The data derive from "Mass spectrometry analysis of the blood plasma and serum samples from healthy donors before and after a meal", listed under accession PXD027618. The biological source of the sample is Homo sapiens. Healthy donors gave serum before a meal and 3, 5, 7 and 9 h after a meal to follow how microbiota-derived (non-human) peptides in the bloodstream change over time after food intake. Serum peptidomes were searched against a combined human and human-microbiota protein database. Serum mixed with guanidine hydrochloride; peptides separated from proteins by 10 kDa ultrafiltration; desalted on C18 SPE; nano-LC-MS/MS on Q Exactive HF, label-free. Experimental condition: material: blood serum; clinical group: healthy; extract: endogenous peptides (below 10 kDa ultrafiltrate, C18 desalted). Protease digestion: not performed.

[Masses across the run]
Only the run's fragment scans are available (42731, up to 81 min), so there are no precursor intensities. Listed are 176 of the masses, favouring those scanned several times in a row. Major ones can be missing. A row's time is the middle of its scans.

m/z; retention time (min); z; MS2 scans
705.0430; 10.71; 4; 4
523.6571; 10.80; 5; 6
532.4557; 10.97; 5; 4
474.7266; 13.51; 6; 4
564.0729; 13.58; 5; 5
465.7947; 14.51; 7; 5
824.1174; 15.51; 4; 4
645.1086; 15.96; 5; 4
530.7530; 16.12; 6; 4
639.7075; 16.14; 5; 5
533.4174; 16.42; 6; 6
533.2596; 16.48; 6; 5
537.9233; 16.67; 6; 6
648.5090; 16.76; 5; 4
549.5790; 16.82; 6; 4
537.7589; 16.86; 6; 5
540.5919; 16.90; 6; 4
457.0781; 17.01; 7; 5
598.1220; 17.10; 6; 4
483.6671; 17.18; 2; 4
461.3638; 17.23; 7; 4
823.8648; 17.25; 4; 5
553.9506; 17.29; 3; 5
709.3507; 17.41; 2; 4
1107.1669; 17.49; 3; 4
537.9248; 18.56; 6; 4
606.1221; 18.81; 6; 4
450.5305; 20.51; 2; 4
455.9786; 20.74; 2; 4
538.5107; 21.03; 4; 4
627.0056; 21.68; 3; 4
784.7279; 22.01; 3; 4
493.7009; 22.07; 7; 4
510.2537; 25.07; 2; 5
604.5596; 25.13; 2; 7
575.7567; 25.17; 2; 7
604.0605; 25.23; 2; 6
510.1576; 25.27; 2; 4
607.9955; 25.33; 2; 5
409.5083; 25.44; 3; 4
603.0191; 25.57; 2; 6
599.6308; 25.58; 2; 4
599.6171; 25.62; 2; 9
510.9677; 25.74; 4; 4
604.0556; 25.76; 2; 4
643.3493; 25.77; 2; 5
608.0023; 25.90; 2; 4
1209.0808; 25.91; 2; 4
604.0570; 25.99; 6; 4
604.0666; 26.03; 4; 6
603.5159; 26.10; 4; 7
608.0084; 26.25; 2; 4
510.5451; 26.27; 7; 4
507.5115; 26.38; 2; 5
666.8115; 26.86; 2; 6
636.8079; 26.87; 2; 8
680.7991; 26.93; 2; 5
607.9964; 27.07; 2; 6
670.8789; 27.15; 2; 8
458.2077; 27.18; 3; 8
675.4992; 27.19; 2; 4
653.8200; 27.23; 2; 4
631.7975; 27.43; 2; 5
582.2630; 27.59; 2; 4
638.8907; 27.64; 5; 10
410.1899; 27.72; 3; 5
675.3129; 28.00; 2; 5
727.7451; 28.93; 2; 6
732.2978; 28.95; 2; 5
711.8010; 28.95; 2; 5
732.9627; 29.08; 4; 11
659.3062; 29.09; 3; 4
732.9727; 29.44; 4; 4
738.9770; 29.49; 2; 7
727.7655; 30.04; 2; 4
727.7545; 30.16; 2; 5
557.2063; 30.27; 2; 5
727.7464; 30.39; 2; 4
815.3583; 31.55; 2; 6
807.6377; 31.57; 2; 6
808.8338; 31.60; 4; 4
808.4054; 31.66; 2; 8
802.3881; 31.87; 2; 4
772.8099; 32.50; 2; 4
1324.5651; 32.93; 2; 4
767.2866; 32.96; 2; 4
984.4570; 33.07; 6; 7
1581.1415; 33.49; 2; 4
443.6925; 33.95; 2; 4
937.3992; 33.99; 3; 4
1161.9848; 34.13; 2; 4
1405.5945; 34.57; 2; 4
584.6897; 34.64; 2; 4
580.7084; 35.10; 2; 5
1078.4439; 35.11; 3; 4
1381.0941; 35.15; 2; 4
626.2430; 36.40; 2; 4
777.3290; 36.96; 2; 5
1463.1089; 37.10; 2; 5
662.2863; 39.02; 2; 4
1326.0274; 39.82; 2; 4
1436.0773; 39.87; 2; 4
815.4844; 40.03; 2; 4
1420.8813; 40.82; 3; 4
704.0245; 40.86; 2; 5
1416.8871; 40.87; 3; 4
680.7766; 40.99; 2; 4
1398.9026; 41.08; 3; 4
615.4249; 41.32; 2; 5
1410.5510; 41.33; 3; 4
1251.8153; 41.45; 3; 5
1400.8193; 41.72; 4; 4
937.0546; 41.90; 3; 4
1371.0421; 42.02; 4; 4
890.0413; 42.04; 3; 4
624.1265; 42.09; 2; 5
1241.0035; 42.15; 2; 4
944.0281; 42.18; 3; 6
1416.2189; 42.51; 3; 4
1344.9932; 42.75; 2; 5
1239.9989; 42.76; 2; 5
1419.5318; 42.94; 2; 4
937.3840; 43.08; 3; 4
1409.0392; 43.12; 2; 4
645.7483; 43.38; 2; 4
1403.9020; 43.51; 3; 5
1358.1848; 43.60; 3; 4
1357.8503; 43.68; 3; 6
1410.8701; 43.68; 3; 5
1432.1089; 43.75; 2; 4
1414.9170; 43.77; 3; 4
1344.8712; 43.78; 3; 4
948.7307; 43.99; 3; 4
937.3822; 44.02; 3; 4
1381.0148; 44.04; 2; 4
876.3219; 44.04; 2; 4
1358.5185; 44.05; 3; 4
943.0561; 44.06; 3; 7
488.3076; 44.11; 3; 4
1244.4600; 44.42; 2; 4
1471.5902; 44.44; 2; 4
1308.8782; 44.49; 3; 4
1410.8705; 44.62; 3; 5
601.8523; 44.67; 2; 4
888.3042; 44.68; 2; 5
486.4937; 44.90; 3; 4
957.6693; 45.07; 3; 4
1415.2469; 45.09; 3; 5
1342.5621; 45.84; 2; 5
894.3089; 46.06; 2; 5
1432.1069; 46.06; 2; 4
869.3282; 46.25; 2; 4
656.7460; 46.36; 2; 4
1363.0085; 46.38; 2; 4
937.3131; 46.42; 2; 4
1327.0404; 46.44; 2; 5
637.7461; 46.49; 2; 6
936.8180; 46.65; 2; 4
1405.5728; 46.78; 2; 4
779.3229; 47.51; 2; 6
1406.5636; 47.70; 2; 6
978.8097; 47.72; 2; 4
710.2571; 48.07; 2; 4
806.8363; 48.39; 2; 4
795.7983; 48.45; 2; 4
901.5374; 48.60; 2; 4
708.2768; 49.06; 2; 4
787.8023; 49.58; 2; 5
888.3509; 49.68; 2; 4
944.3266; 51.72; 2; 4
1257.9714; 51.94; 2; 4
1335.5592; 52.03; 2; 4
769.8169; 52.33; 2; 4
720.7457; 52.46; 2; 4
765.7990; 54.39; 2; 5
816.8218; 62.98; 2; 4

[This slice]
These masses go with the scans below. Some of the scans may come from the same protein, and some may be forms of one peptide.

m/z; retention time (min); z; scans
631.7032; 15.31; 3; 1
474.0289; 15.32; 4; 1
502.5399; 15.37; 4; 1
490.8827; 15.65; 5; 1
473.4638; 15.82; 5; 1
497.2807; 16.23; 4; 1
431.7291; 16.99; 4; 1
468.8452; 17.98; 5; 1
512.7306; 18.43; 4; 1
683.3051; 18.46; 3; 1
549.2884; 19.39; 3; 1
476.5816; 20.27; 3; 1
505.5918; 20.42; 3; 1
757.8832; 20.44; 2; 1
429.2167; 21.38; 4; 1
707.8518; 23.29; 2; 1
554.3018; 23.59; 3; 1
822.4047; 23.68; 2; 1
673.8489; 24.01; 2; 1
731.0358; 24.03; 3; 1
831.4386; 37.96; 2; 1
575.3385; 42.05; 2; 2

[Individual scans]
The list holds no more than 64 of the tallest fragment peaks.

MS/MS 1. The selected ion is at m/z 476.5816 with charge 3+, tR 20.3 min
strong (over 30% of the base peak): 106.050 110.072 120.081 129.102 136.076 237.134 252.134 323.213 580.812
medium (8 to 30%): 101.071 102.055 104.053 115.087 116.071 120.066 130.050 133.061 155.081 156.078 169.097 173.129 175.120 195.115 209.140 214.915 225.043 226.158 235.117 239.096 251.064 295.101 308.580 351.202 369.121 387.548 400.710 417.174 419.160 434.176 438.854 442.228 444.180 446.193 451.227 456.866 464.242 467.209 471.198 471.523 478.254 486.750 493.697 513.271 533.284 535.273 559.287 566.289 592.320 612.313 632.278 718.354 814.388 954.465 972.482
Peptide candidates:
* HVEVTPHTAPPGVS, probability 99%
Annotation:
102.055	imm E
106.050	y_1
110.072	imm H
209.140	a_2
237.134	b_2
252.134	int(PPG)
351.202	int(PPGV)
400.710	b_7^2+
442.228	b_8-H2O^2+
451.227	b_8^2+
486.750	b_9^2+
535.273	b_10^2+
566.289	b_5
612.313	b_12^2+
954.465	b_9-H2O
972.482	b_9

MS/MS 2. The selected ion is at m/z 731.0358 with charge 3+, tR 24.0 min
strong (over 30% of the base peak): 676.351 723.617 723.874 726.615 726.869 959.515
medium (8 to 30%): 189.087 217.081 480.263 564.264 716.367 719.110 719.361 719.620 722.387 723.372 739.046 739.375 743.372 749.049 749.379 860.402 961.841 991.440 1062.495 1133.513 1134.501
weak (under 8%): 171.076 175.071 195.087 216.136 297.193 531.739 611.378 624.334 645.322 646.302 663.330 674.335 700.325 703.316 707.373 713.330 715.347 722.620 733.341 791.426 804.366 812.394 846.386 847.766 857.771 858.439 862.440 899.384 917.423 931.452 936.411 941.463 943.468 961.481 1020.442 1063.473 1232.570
Peptide candidates:
* SELTKDDAMAAVPAKVSKNSE, probability 99%
Annotation:
189.087	a_2
217.081	b_2
297.193	int(PAK)
480.263	y_9^2+
531.739	b_10^2+
564.264	y_5
645.322	y_6-H2O
646.302	y_6-NH3
663.330	y_6
674.335	b_6
791.426	y_7
860.402	b_8
959.515	y_9
991.440	b_9
1133.513	b_11
1232.570	b_12

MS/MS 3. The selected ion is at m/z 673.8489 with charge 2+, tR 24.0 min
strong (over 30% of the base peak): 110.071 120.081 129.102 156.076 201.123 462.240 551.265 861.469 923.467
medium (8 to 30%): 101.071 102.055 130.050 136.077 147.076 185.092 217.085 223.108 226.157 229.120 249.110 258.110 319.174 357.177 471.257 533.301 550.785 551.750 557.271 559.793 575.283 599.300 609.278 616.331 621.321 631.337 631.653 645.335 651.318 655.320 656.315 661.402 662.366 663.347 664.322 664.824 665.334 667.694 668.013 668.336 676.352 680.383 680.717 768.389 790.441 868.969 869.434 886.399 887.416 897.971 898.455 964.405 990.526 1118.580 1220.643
Peptide candidates:
* DLQEAEKTIGRS, probability 99%
Annotation:
101.071	imm Q
102.055	imm E
201.123	a_2
229.120	b_2
319.174	y_3
357.177	b_3
533.301	y_5
550.785	y_10-H2O^2+
559.793	y_10^2+
616.331	y_11^2+
621.321	b_11^2+
661.402	y_6
665.334	precursor-NH3^2+
790.441	y_7
861.469	y_8
990.526	y_9
1118.580	y_10

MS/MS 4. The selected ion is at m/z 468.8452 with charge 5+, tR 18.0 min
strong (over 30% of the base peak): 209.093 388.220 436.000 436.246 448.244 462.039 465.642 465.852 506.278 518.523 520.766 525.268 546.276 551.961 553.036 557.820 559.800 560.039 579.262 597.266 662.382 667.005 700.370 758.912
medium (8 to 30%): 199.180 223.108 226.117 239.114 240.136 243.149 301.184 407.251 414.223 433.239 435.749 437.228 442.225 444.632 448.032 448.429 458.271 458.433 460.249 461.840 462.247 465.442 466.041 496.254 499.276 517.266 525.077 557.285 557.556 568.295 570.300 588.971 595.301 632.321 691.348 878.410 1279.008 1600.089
Peptide candidates:
* NKVSEEHDVLRKKEMESGPK, probability 90%
Annotation:
226.117	b_2-NH3
243.149	b_2
301.184	y_3
388.220	y_4
465.442	precursor-NH3^5+
506.278	y_13^3+
517.266	y_5
551.961	y_14^3+
667.005	y_17^3+
758.912	y_13^2+

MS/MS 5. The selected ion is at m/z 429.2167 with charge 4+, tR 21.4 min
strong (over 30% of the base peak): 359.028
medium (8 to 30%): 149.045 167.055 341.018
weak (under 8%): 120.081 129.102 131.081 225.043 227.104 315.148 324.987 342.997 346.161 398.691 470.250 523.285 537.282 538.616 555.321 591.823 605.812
Peptide candidates:
* EYDKLEERPHLPST, probability 50%
* FIENQLQDTSRYTV, probability 5%
* something else, probability 45%
The fragments do not clearly separate these candidates.
Annotation (first sequence): none

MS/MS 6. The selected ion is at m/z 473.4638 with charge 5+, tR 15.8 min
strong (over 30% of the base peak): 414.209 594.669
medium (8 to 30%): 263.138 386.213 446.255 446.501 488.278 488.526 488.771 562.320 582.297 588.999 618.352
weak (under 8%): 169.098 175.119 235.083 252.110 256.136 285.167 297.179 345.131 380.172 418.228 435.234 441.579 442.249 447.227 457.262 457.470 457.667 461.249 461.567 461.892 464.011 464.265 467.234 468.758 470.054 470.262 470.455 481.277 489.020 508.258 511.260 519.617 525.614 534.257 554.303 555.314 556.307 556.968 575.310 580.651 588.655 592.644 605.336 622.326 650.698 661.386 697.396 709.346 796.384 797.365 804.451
Peptide candidates:
* RQEPAPKDREAKVERPSTLR, probability 90%
Annotation:
169.098	int(PA)
175.119	y_1
256.136	b_4^2+
285.167	b_2
386.213	a_3
414.209	b_3
470.054	precursor-NH3^5+
481.277	y_12^3+
511.260	b_4
519.617	y_13^3+
554.303	a_5
556.307	y_5-NH3
562.320	y_14^3+
582.297	b_5
594.669	y_15^3+
618.352	y_16^3+
650.698	y_17^3+

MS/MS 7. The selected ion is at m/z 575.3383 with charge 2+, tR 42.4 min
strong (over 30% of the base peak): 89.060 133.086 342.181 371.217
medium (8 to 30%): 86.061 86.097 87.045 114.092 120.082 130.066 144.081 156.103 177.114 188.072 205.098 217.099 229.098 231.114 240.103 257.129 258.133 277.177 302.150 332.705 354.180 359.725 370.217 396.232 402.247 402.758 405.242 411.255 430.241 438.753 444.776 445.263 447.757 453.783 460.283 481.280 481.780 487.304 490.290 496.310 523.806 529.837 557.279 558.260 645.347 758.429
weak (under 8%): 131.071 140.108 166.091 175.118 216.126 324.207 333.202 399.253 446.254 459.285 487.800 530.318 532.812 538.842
Peptide candidates: unidentified

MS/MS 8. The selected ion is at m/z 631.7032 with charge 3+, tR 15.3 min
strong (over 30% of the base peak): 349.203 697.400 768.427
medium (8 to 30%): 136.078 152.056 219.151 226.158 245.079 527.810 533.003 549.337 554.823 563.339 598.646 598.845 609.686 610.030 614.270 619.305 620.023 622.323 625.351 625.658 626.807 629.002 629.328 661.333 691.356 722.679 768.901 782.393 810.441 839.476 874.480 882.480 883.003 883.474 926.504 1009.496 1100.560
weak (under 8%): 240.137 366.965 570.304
Peptide candidates:
* KPKKPLTSSSAAPQRPIS, probability 90%
Annotation:
226.158	b_2
349.203	y_6^2+
527.810	b_10^2+
554.823	b_11-NH3^2+
563.339	b_11^2+
598.845	b_12^2+
697.400	y_6
768.427	y_7
839.476	y_8
874.480	y_17-NH3^2+
883.003	y_17^2+
926.504	y_9
1100.560	y_11

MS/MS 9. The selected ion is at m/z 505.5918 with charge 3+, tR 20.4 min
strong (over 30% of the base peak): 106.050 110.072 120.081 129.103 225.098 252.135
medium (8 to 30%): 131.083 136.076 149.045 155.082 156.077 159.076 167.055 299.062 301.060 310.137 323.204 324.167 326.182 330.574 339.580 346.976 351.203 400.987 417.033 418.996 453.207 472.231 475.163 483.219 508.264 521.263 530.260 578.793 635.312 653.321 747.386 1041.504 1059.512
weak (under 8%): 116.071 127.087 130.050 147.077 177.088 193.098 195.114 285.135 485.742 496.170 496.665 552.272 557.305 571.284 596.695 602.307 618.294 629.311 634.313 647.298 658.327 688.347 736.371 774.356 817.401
Relative to scan 1, this peptide measures about 87.03 Da heavier. The peaks in common include scan 1's y_1. Moved by the same mass, divided by the ion's charge: that scan's b_2 to 324.167 (b_3 here), b_5 to 653.321 (b_6 here), b_9 to 1059.512 (b_10 here), b_9^2+ to 530.260 (b_10^2+ here), b_10^2+ to 578.793 (b_11^2+ here).
Peptide candidates:
* SHVEVTPHTAPPGVS, probability 99%
Annotation:
106.050	y_1
110.072	imm H
225.098	b_2
252.135	int(PPG)
324.167	b_3
351.203	int(PPGV)
453.207	b_4
485.742	b_9-H2O^2+
521.263	b_10-H2O^2+
530.260	b_10^2+
552.272	b_5
578.793	b_11^2+
635.312	b_6-H2O
653.321	b_6
747.386	y_8-H2O
1041.504	b_10-H2O
1059.512	b_10

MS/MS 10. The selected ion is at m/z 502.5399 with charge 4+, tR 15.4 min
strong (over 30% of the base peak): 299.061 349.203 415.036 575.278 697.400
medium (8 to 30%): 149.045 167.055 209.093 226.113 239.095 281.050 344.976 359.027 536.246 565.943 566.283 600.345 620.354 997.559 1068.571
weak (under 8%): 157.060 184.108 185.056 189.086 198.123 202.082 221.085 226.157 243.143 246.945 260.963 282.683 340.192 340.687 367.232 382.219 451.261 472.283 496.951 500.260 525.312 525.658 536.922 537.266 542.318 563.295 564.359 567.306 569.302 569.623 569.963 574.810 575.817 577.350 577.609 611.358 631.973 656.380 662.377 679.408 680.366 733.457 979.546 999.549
Against scan 8, this peptide measures about 114.04 Da heavier. The peaks in common include that scan's y_6 and y_6^2+. Moved by the same mass, divided by the ion's charge: scan 8's b_2 to 340.192 (b_3 here), b_11^2+ to 620.354 (b_12^2+ here).
Peptide candidates:
* NKPKKPLTSSSAAPQRPIS, probability 90%
Annotation:
243.143	b_2
340.192	b_3
340.687	y_6-NH3^2+
349.203	y_6^2+
382.219	int(PQR)
451.261	b_4-NH3
472.283	y_4
600.345	y_5
611.358	b_12-H2O^2+
620.354	b_12^2+
680.366	y_6-NH3
697.400	y_6

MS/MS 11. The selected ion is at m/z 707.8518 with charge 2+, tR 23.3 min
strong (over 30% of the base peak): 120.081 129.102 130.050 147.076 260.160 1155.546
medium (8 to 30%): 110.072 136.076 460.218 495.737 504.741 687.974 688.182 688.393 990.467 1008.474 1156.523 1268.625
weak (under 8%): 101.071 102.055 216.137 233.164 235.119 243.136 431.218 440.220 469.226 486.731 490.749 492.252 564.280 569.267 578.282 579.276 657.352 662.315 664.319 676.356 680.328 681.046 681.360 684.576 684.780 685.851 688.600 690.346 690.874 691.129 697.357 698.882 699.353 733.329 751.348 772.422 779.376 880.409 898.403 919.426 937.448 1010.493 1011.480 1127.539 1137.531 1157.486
Peptide candidates:
* (ac)-SKPHSEAGTAFIQ, probability 85%
* SK(ac)PHSEAGTAFIQ, probability 15%
Same sequence; the site is what is uncertain.
Annotation (first sequence):
101.071	imm Q
102.055	a_1
110.072	imm H
120.081	imm F
130.050	b_1
147.076	y_1
235.119	int(PH)
243.136	y_2-NH3
260.160	y_2
460.218	b_9-H2O^2+
469.226	b_9^2+
492.252	b_4
495.737	b_10-H2O^2+
504.741	b_10^2+
569.267	b_11-H2O^2+
578.282	b_11^2+
579.276	y_11^2+
690.346	y_7-NH3
779.376	b_7
919.426	b_9-H2O
937.448	b_9
990.467	b_10-H2O
1008.474	b_10
1137.531	b_11-H2O
1155.546	b_11
1268.625	b_12

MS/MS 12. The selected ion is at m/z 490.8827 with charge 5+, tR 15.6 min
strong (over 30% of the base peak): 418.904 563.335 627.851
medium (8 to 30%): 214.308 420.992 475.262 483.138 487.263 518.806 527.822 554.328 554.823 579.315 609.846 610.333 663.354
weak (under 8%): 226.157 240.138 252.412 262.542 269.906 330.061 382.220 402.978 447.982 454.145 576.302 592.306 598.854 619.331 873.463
Relative to scan 8, the neutral mass is about 557.29 Da heavier. Shared peaks include scan 8's b_2, b_10^2+, b_11^2+ and b_12^2+. Moved by the same mass, divided by the ion's charge: scan 8's y_6^2+ to 627.851 (y_11^2+ here).
Peptide candidates:
* KPKKPLTSSSAAPQRPISTQRTA, probability 90%
Annotation:
226.157	b_2
382.220	int(PQR)
418.904	y_11^3+
475.262	y_4
487.263	int(TQRT)
518.806	b_10-H2O^2+
527.822	b_10^2+
554.328	b_11-H2O^2+
554.823	b_11-NH3^2+
563.335	b_11^2+
576.302	y_5
579.315	y_10^2+
598.854	b_12^2+
619.331	y_11-NH3^2+
627.851	y_11^2+
663.354	y_6
873.463	y_8

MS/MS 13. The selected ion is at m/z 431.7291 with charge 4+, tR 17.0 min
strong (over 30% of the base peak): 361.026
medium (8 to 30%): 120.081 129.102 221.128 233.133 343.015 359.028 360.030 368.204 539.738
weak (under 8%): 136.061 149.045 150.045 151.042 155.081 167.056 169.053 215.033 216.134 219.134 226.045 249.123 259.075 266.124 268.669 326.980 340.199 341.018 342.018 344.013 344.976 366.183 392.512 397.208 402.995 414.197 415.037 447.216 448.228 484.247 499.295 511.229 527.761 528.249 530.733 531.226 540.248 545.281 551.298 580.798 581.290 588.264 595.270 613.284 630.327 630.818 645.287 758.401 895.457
Peptide candidates:
* GRPGPVAGHHQMPRVQ, probability 90%
Annotation:
233.133	b_5^2+
368.204	b_4
448.228	y_7^2+
499.295	y_4
545.281	y_9^2+
580.798	y_10^2+
630.327	y_5
758.401	y_6
895.457	y_7

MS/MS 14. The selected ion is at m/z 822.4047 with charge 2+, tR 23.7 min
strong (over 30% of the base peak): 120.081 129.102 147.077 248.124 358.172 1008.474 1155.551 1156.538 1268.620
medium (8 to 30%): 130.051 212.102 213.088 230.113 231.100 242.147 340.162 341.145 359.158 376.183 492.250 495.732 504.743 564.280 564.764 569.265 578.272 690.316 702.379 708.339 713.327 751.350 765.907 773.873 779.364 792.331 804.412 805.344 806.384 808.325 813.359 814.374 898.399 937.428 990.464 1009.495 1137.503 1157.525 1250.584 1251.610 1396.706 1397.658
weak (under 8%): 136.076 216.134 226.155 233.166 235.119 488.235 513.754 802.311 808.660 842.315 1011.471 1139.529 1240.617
Compared with scan 11, the neutral mass is about 229.11 Da heavier. The peaks in common include that scan's b_7, b_9, b_10, b_10^2+, b_11, b_11^2+, b_12 and y_1.
Peptide candidates:
* (ac)-SKPHSEAGTAFIQTQ, probability 90%
* SK(ac)PHSEAGTAFIQTQ, probability 5%
Same sequence; the site is what is uncertain.
Annotation (first sequence):
120.081	imm F
130.051	b_1
147.077	y_1
226.155	int(KP)
230.113	y_2-H2O
231.100	y_2-NH3
235.119	int(PH)
248.124	y_2
358.172	y_3-H2O
359.158	y_3-NH3
376.183	y_3
492.250	b_4
495.732	b_10-H2O^2+
504.743	b_10^2+
569.265	b_11-H2O^2+
578.272	b_11^2+
690.316	b_6-H2O
708.339	b_6
779.364	b_7
937.428	b_9
990.464	b_10-H2O
1008.474	b_10
1155.551	b_11
1251.610	b_12-NH3
1268.620	b_12
1396.706	b_13

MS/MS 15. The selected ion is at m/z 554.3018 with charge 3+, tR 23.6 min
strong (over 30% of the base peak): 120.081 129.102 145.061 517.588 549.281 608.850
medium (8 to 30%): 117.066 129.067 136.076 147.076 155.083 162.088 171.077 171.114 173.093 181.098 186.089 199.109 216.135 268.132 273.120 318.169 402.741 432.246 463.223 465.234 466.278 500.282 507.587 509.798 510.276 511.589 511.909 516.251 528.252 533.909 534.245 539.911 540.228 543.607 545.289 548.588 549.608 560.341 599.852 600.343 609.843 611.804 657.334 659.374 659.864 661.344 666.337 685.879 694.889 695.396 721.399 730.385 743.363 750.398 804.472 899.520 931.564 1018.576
Peptide candidates:
* SGQATPTSPIKKFPTT, probability 99%
Annotation:
117.066	a_2
120.081	imm F
145.061	b_2
273.120	b_3
318.169	y_3
465.234	y_4
466.278	y_8^2+
509.798	y_9^2+
599.852	y_11-H2O^2+
600.343	y_11-NH3^2+
608.850	y_11^2+
659.374	y_12^2+
685.879	y_13-H2O^2+
694.889	y_13^2+
695.396	y_13^2+ iso1
750.398	y_14-NH3^2+
931.564	y_8
1018.576	y_9

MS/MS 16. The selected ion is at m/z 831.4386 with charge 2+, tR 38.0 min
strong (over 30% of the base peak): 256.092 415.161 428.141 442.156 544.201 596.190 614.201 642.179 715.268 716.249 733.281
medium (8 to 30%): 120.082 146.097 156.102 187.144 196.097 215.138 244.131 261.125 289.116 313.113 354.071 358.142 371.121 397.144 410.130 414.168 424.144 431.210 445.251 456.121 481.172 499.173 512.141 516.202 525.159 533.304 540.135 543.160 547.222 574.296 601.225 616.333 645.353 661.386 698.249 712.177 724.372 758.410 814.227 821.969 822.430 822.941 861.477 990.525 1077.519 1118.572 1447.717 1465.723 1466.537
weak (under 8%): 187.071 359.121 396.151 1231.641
Compared with scan 3, this peptide measures about 315.18 Da heavier. Shared peaks include that scan's y_5, y_8, y_9, y_10 and y_11^2+.
Peptide candidates:
* TLTDLQEAEKTIGRS, probability 90%
Annotation:
187.144	a_2
215.138	b_2
431.210	b_4
533.304	y_5
616.333	y_11^2+
724.372	y_13^2+
822.430	precursor-H2O^2+
861.477	y_8
990.525	y_9
1118.572	y_10
1231.641	y_11
1447.717	y_13

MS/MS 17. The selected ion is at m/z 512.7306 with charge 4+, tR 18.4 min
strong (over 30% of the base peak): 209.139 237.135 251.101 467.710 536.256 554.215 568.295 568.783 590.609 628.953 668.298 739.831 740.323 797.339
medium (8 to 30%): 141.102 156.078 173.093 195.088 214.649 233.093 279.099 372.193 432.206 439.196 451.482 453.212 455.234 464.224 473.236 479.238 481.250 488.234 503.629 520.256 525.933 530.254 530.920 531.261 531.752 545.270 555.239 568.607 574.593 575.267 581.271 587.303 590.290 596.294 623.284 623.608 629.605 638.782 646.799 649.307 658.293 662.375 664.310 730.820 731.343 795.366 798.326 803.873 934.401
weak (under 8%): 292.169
Peptide candidates:
* YDYKGETEKHESQRDY, probability 99%
Annotation:
251.101	a_2
279.099	b_2
292.169	int(YK)
453.212	y_3
467.710	y_7^2+
488.234	int(ETEK)
531.752	y_8^2+
536.256	y_13^3+
581.271	y_4
590.609	y_14^3+
628.953	y_15^3+
646.799	y_10^2+
668.298	y_5
730.820	y_12-H2O^2+
739.831	y_12^2+
795.366	y_13-NH3^2+
797.339	y_6
803.873	y_13^2+
934.401	y_7

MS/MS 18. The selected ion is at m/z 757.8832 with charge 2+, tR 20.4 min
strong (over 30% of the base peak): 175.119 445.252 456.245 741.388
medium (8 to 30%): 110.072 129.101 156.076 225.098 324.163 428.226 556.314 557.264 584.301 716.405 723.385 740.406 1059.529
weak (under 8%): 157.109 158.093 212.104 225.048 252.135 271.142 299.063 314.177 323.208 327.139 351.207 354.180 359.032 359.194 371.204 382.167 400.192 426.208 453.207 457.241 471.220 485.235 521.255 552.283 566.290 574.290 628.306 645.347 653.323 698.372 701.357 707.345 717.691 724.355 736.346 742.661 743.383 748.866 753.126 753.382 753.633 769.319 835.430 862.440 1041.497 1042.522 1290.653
The same neutral mass as scan 9, at another charge and at about the same time. The peaks in common include that scan's b_2, b_3, b_4, b_5, b_6 and b_10.
Peptide candidates:
* SHVEVTPHTAPPGVS, probability 99%
Annotation:
110.072	imm H
225.098	b_2
252.135	int(PPG)
324.163	b_3
359.194	y_4
453.207	b_4
456.245	y_5
521.255	b_10-H2O^2+
552.283	b_5
653.323	b_6
748.866	precursor-H2O^2+
862.440	y_9
1041.497	b_10-H2O
1059.529	b_10
1290.653	y_13

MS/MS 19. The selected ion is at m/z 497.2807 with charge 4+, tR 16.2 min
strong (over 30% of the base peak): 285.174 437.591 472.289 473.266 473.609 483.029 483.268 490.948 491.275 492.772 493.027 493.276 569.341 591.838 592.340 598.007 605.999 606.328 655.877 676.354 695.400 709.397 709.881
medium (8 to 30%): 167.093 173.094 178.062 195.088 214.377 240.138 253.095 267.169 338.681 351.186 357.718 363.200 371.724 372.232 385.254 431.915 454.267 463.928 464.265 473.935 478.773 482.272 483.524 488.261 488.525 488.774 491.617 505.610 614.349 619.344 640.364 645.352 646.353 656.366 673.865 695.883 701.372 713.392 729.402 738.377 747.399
Peptide candidates:
* GHRPLDKKREEAPSLRP, probability 99%
Annotation:
167.093	a_2
195.088	b_2
285.174	y_5^2+
338.681	b_6^2+
351.186	b_3
385.254	y_3
437.591	y_11^3+
454.267	int(PLDK)
472.289	y_4
473.266	b_12^3+
482.272	int(RPLD)
483.029	y_16^4+
492.772	precursor-H2O^4+
493.027	precursor-NH3^4+
493.276	precursor-NH3^4+ iso1
505.610	b_13^3+
569.341	y_5
591.838	y_10^2+
592.340	y_10^2+ iso1
598.007	y_15^3+
655.877	y_11^2+
673.865	b_11^2+
676.354	b_6
709.397	b_12^2+
713.392	y_12^2+

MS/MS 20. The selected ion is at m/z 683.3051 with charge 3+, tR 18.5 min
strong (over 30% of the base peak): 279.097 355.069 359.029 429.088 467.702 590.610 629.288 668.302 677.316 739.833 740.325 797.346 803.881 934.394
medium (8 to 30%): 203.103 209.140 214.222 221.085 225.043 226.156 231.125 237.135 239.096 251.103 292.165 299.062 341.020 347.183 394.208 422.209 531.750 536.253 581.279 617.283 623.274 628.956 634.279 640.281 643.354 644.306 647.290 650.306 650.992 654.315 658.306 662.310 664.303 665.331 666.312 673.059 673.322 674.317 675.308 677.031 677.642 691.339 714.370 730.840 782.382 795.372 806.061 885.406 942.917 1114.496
The same neutral mass as scan 17, in a different charge state and at about the same time. Recurring here: that scan's y_6, y_7, y_7^2+, y_8^2+, y_12^2+, y_13^2+, y_13^3+ and y_14^3+.
Peptide candidates:
* YDYKGETEKHESQRDY, probability 99%
Annotation:
251.103	a_2
279.097	b_2
467.702	y_7^2+
531.750	y_8^2+
536.253	y_13^3+
581.279	y_4
590.610	y_14^3+
617.283	b_10-H2O^2+
668.302	y_5
677.642	precursor-NH3^3+
739.833	y_12^2+
795.372	y_13-NH3^2+
797.346	y_6
803.881	y_13^2+
885.406	y_14^2+
934.394	y_7
942.917	y_15^2+
1114.496	b_9

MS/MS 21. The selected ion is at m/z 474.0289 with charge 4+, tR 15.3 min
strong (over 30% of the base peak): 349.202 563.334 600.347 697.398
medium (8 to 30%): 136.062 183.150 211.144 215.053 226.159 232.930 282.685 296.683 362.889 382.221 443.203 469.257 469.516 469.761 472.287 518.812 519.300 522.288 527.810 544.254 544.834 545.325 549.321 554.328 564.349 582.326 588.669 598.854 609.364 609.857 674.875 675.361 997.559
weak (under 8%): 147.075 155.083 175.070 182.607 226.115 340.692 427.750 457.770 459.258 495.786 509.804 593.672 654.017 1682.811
The same neutral mass as scan 8, in a different charge state and at about the same time. The peaks in common include scan 8's b_10^2+, b_11^2+, b_12^2+, y_6 and y_6^2+.
Peptide candidates:
* KPKKPLTSSSAAPQRPIS, probability 90%
Annotation:
147.075	int(SS-CO)
175.070	int(SS)
183.150	int(PL-CO)
211.144	int(PL)
340.692	y_6-NH3^2+
349.202	y_6^2+
382.221	int(PQR)
472.287	y_4
518.812	b_10-H2O^2+
519.300	b_10-NH3^2+
527.810	b_10^2+
554.328	b_11-H2O^2+
563.334	b_11^2+
598.854	b_12^2+
600.347	y_5
697.398	y_6

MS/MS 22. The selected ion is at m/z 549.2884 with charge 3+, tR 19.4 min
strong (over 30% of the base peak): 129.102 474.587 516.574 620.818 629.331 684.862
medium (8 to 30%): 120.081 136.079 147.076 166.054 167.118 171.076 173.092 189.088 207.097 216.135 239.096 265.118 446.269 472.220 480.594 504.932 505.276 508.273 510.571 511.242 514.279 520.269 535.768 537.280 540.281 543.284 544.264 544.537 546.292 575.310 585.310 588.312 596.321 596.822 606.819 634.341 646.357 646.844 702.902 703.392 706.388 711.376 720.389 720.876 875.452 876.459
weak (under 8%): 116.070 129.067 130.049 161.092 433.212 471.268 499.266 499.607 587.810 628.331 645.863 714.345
Peptide candidates:
* AERDLERAEVAKATS, probability 99%
Annotation:
173.092	a_2
189.088	y_2-H2O
207.097	y_2
472.220	b_4
535.768	b_9^2+
543.284	precursor-H2O^3+
585.310	b_5
620.818	b_11^2+
684.862	b_12^2+
711.376	b_13-H2O^2+
714.345	b_6
720.389	b_13^2+

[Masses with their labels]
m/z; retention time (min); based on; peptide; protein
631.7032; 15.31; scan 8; KPKKPLTSSSAAPQRPIS; MAPRE1
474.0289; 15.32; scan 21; KPKKPLTSSSAAPQRPIS; MAPRE1
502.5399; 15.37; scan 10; NKPKKPLTSSSAAPQRPIS; MAPRE1
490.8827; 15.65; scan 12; KPKKPLTSSSAAPQRPISTQRTA; MAPRE1
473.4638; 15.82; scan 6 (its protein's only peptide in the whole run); RQEPAPKDREAKVERPSTLR; C1orf198 (rests on one peptide)
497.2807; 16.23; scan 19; GHRPLDKKREEAPSLRP; FGB
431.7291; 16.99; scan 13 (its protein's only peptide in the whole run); GRPGPVAGHHQMPRVQ; SEC31A (rests on one peptide)
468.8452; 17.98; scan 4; NKVSEEHDVLRKKEMESGPK; HCLS1
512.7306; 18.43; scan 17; YDYKGETEKHESQRDY; HCLS1
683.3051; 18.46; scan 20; YDYKGETEKHESQRDY; HCLS1
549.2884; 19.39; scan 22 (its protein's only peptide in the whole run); AERDLERAEVAKATS; CLIP1 (or a close relative) (rests on one peptide)
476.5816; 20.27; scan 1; HVEVTPHTAPPGVS; LRBA
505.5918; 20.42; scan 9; SHVEVTPHTAPPGVS; LRBA
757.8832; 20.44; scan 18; SHVEVTPHTAPPGVS; LRBA
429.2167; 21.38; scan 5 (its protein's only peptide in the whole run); EYDKLEERPHLPST (uncertain); CNOT2, if the peptide is right (rests on one peptide)
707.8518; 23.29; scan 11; (ac)-SKPHSEAGTAFIQ (site uncertain); PKM
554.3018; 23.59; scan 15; SGQATPTSPIKKFPTT; PPP1R12A
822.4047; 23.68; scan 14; (ac)-SKPHSEAGTAFIQTQ (site uncertain); PKM
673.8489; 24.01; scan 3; DLQEAEKTIGRS; PPP1R12A
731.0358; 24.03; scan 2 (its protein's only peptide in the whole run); SELTKDDAMAAVPAKVSKNSE; DIAPH1 (rests on one peptide)
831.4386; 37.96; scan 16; TLTDLQEAEKTIGRS; PPP1R12A
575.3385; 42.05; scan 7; unknown; -

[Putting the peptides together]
- Scans 1, 9 and 18: 2 peptides of Lipopolysaccharide-responsive and beige-like anchor protein (LRBA, P50851). These scans cover residues 1617-1631 of its 2863 residues.
- Scans 3, 15 and 16: 3 peptides of Protein phosphatase 1 regulatory subunit 12A (PPP1R12A, O14974). These scans cover residues 402-417 and 700-714 of its 1030 residues.
- Scans 4, 17 and 20: 2 peptides of Hematopoietic lineage cell-specific protein (HCLS1, P14317). These scans cover residues 59-78 and 175-190 of its 486 residues.
- Scans 8, 10, 12 and 21: 3 peptides of Microtubule-associated protein RP/EB family member 1 (MAPRE1, Q15691). These scans cover residues 147-170 of its 268 residues.
- Scans 11 and 14: 2 peptides of Pyruvate kinase PKM (PKM, P14618). These scans cover residues 2-16 of its 531 residues.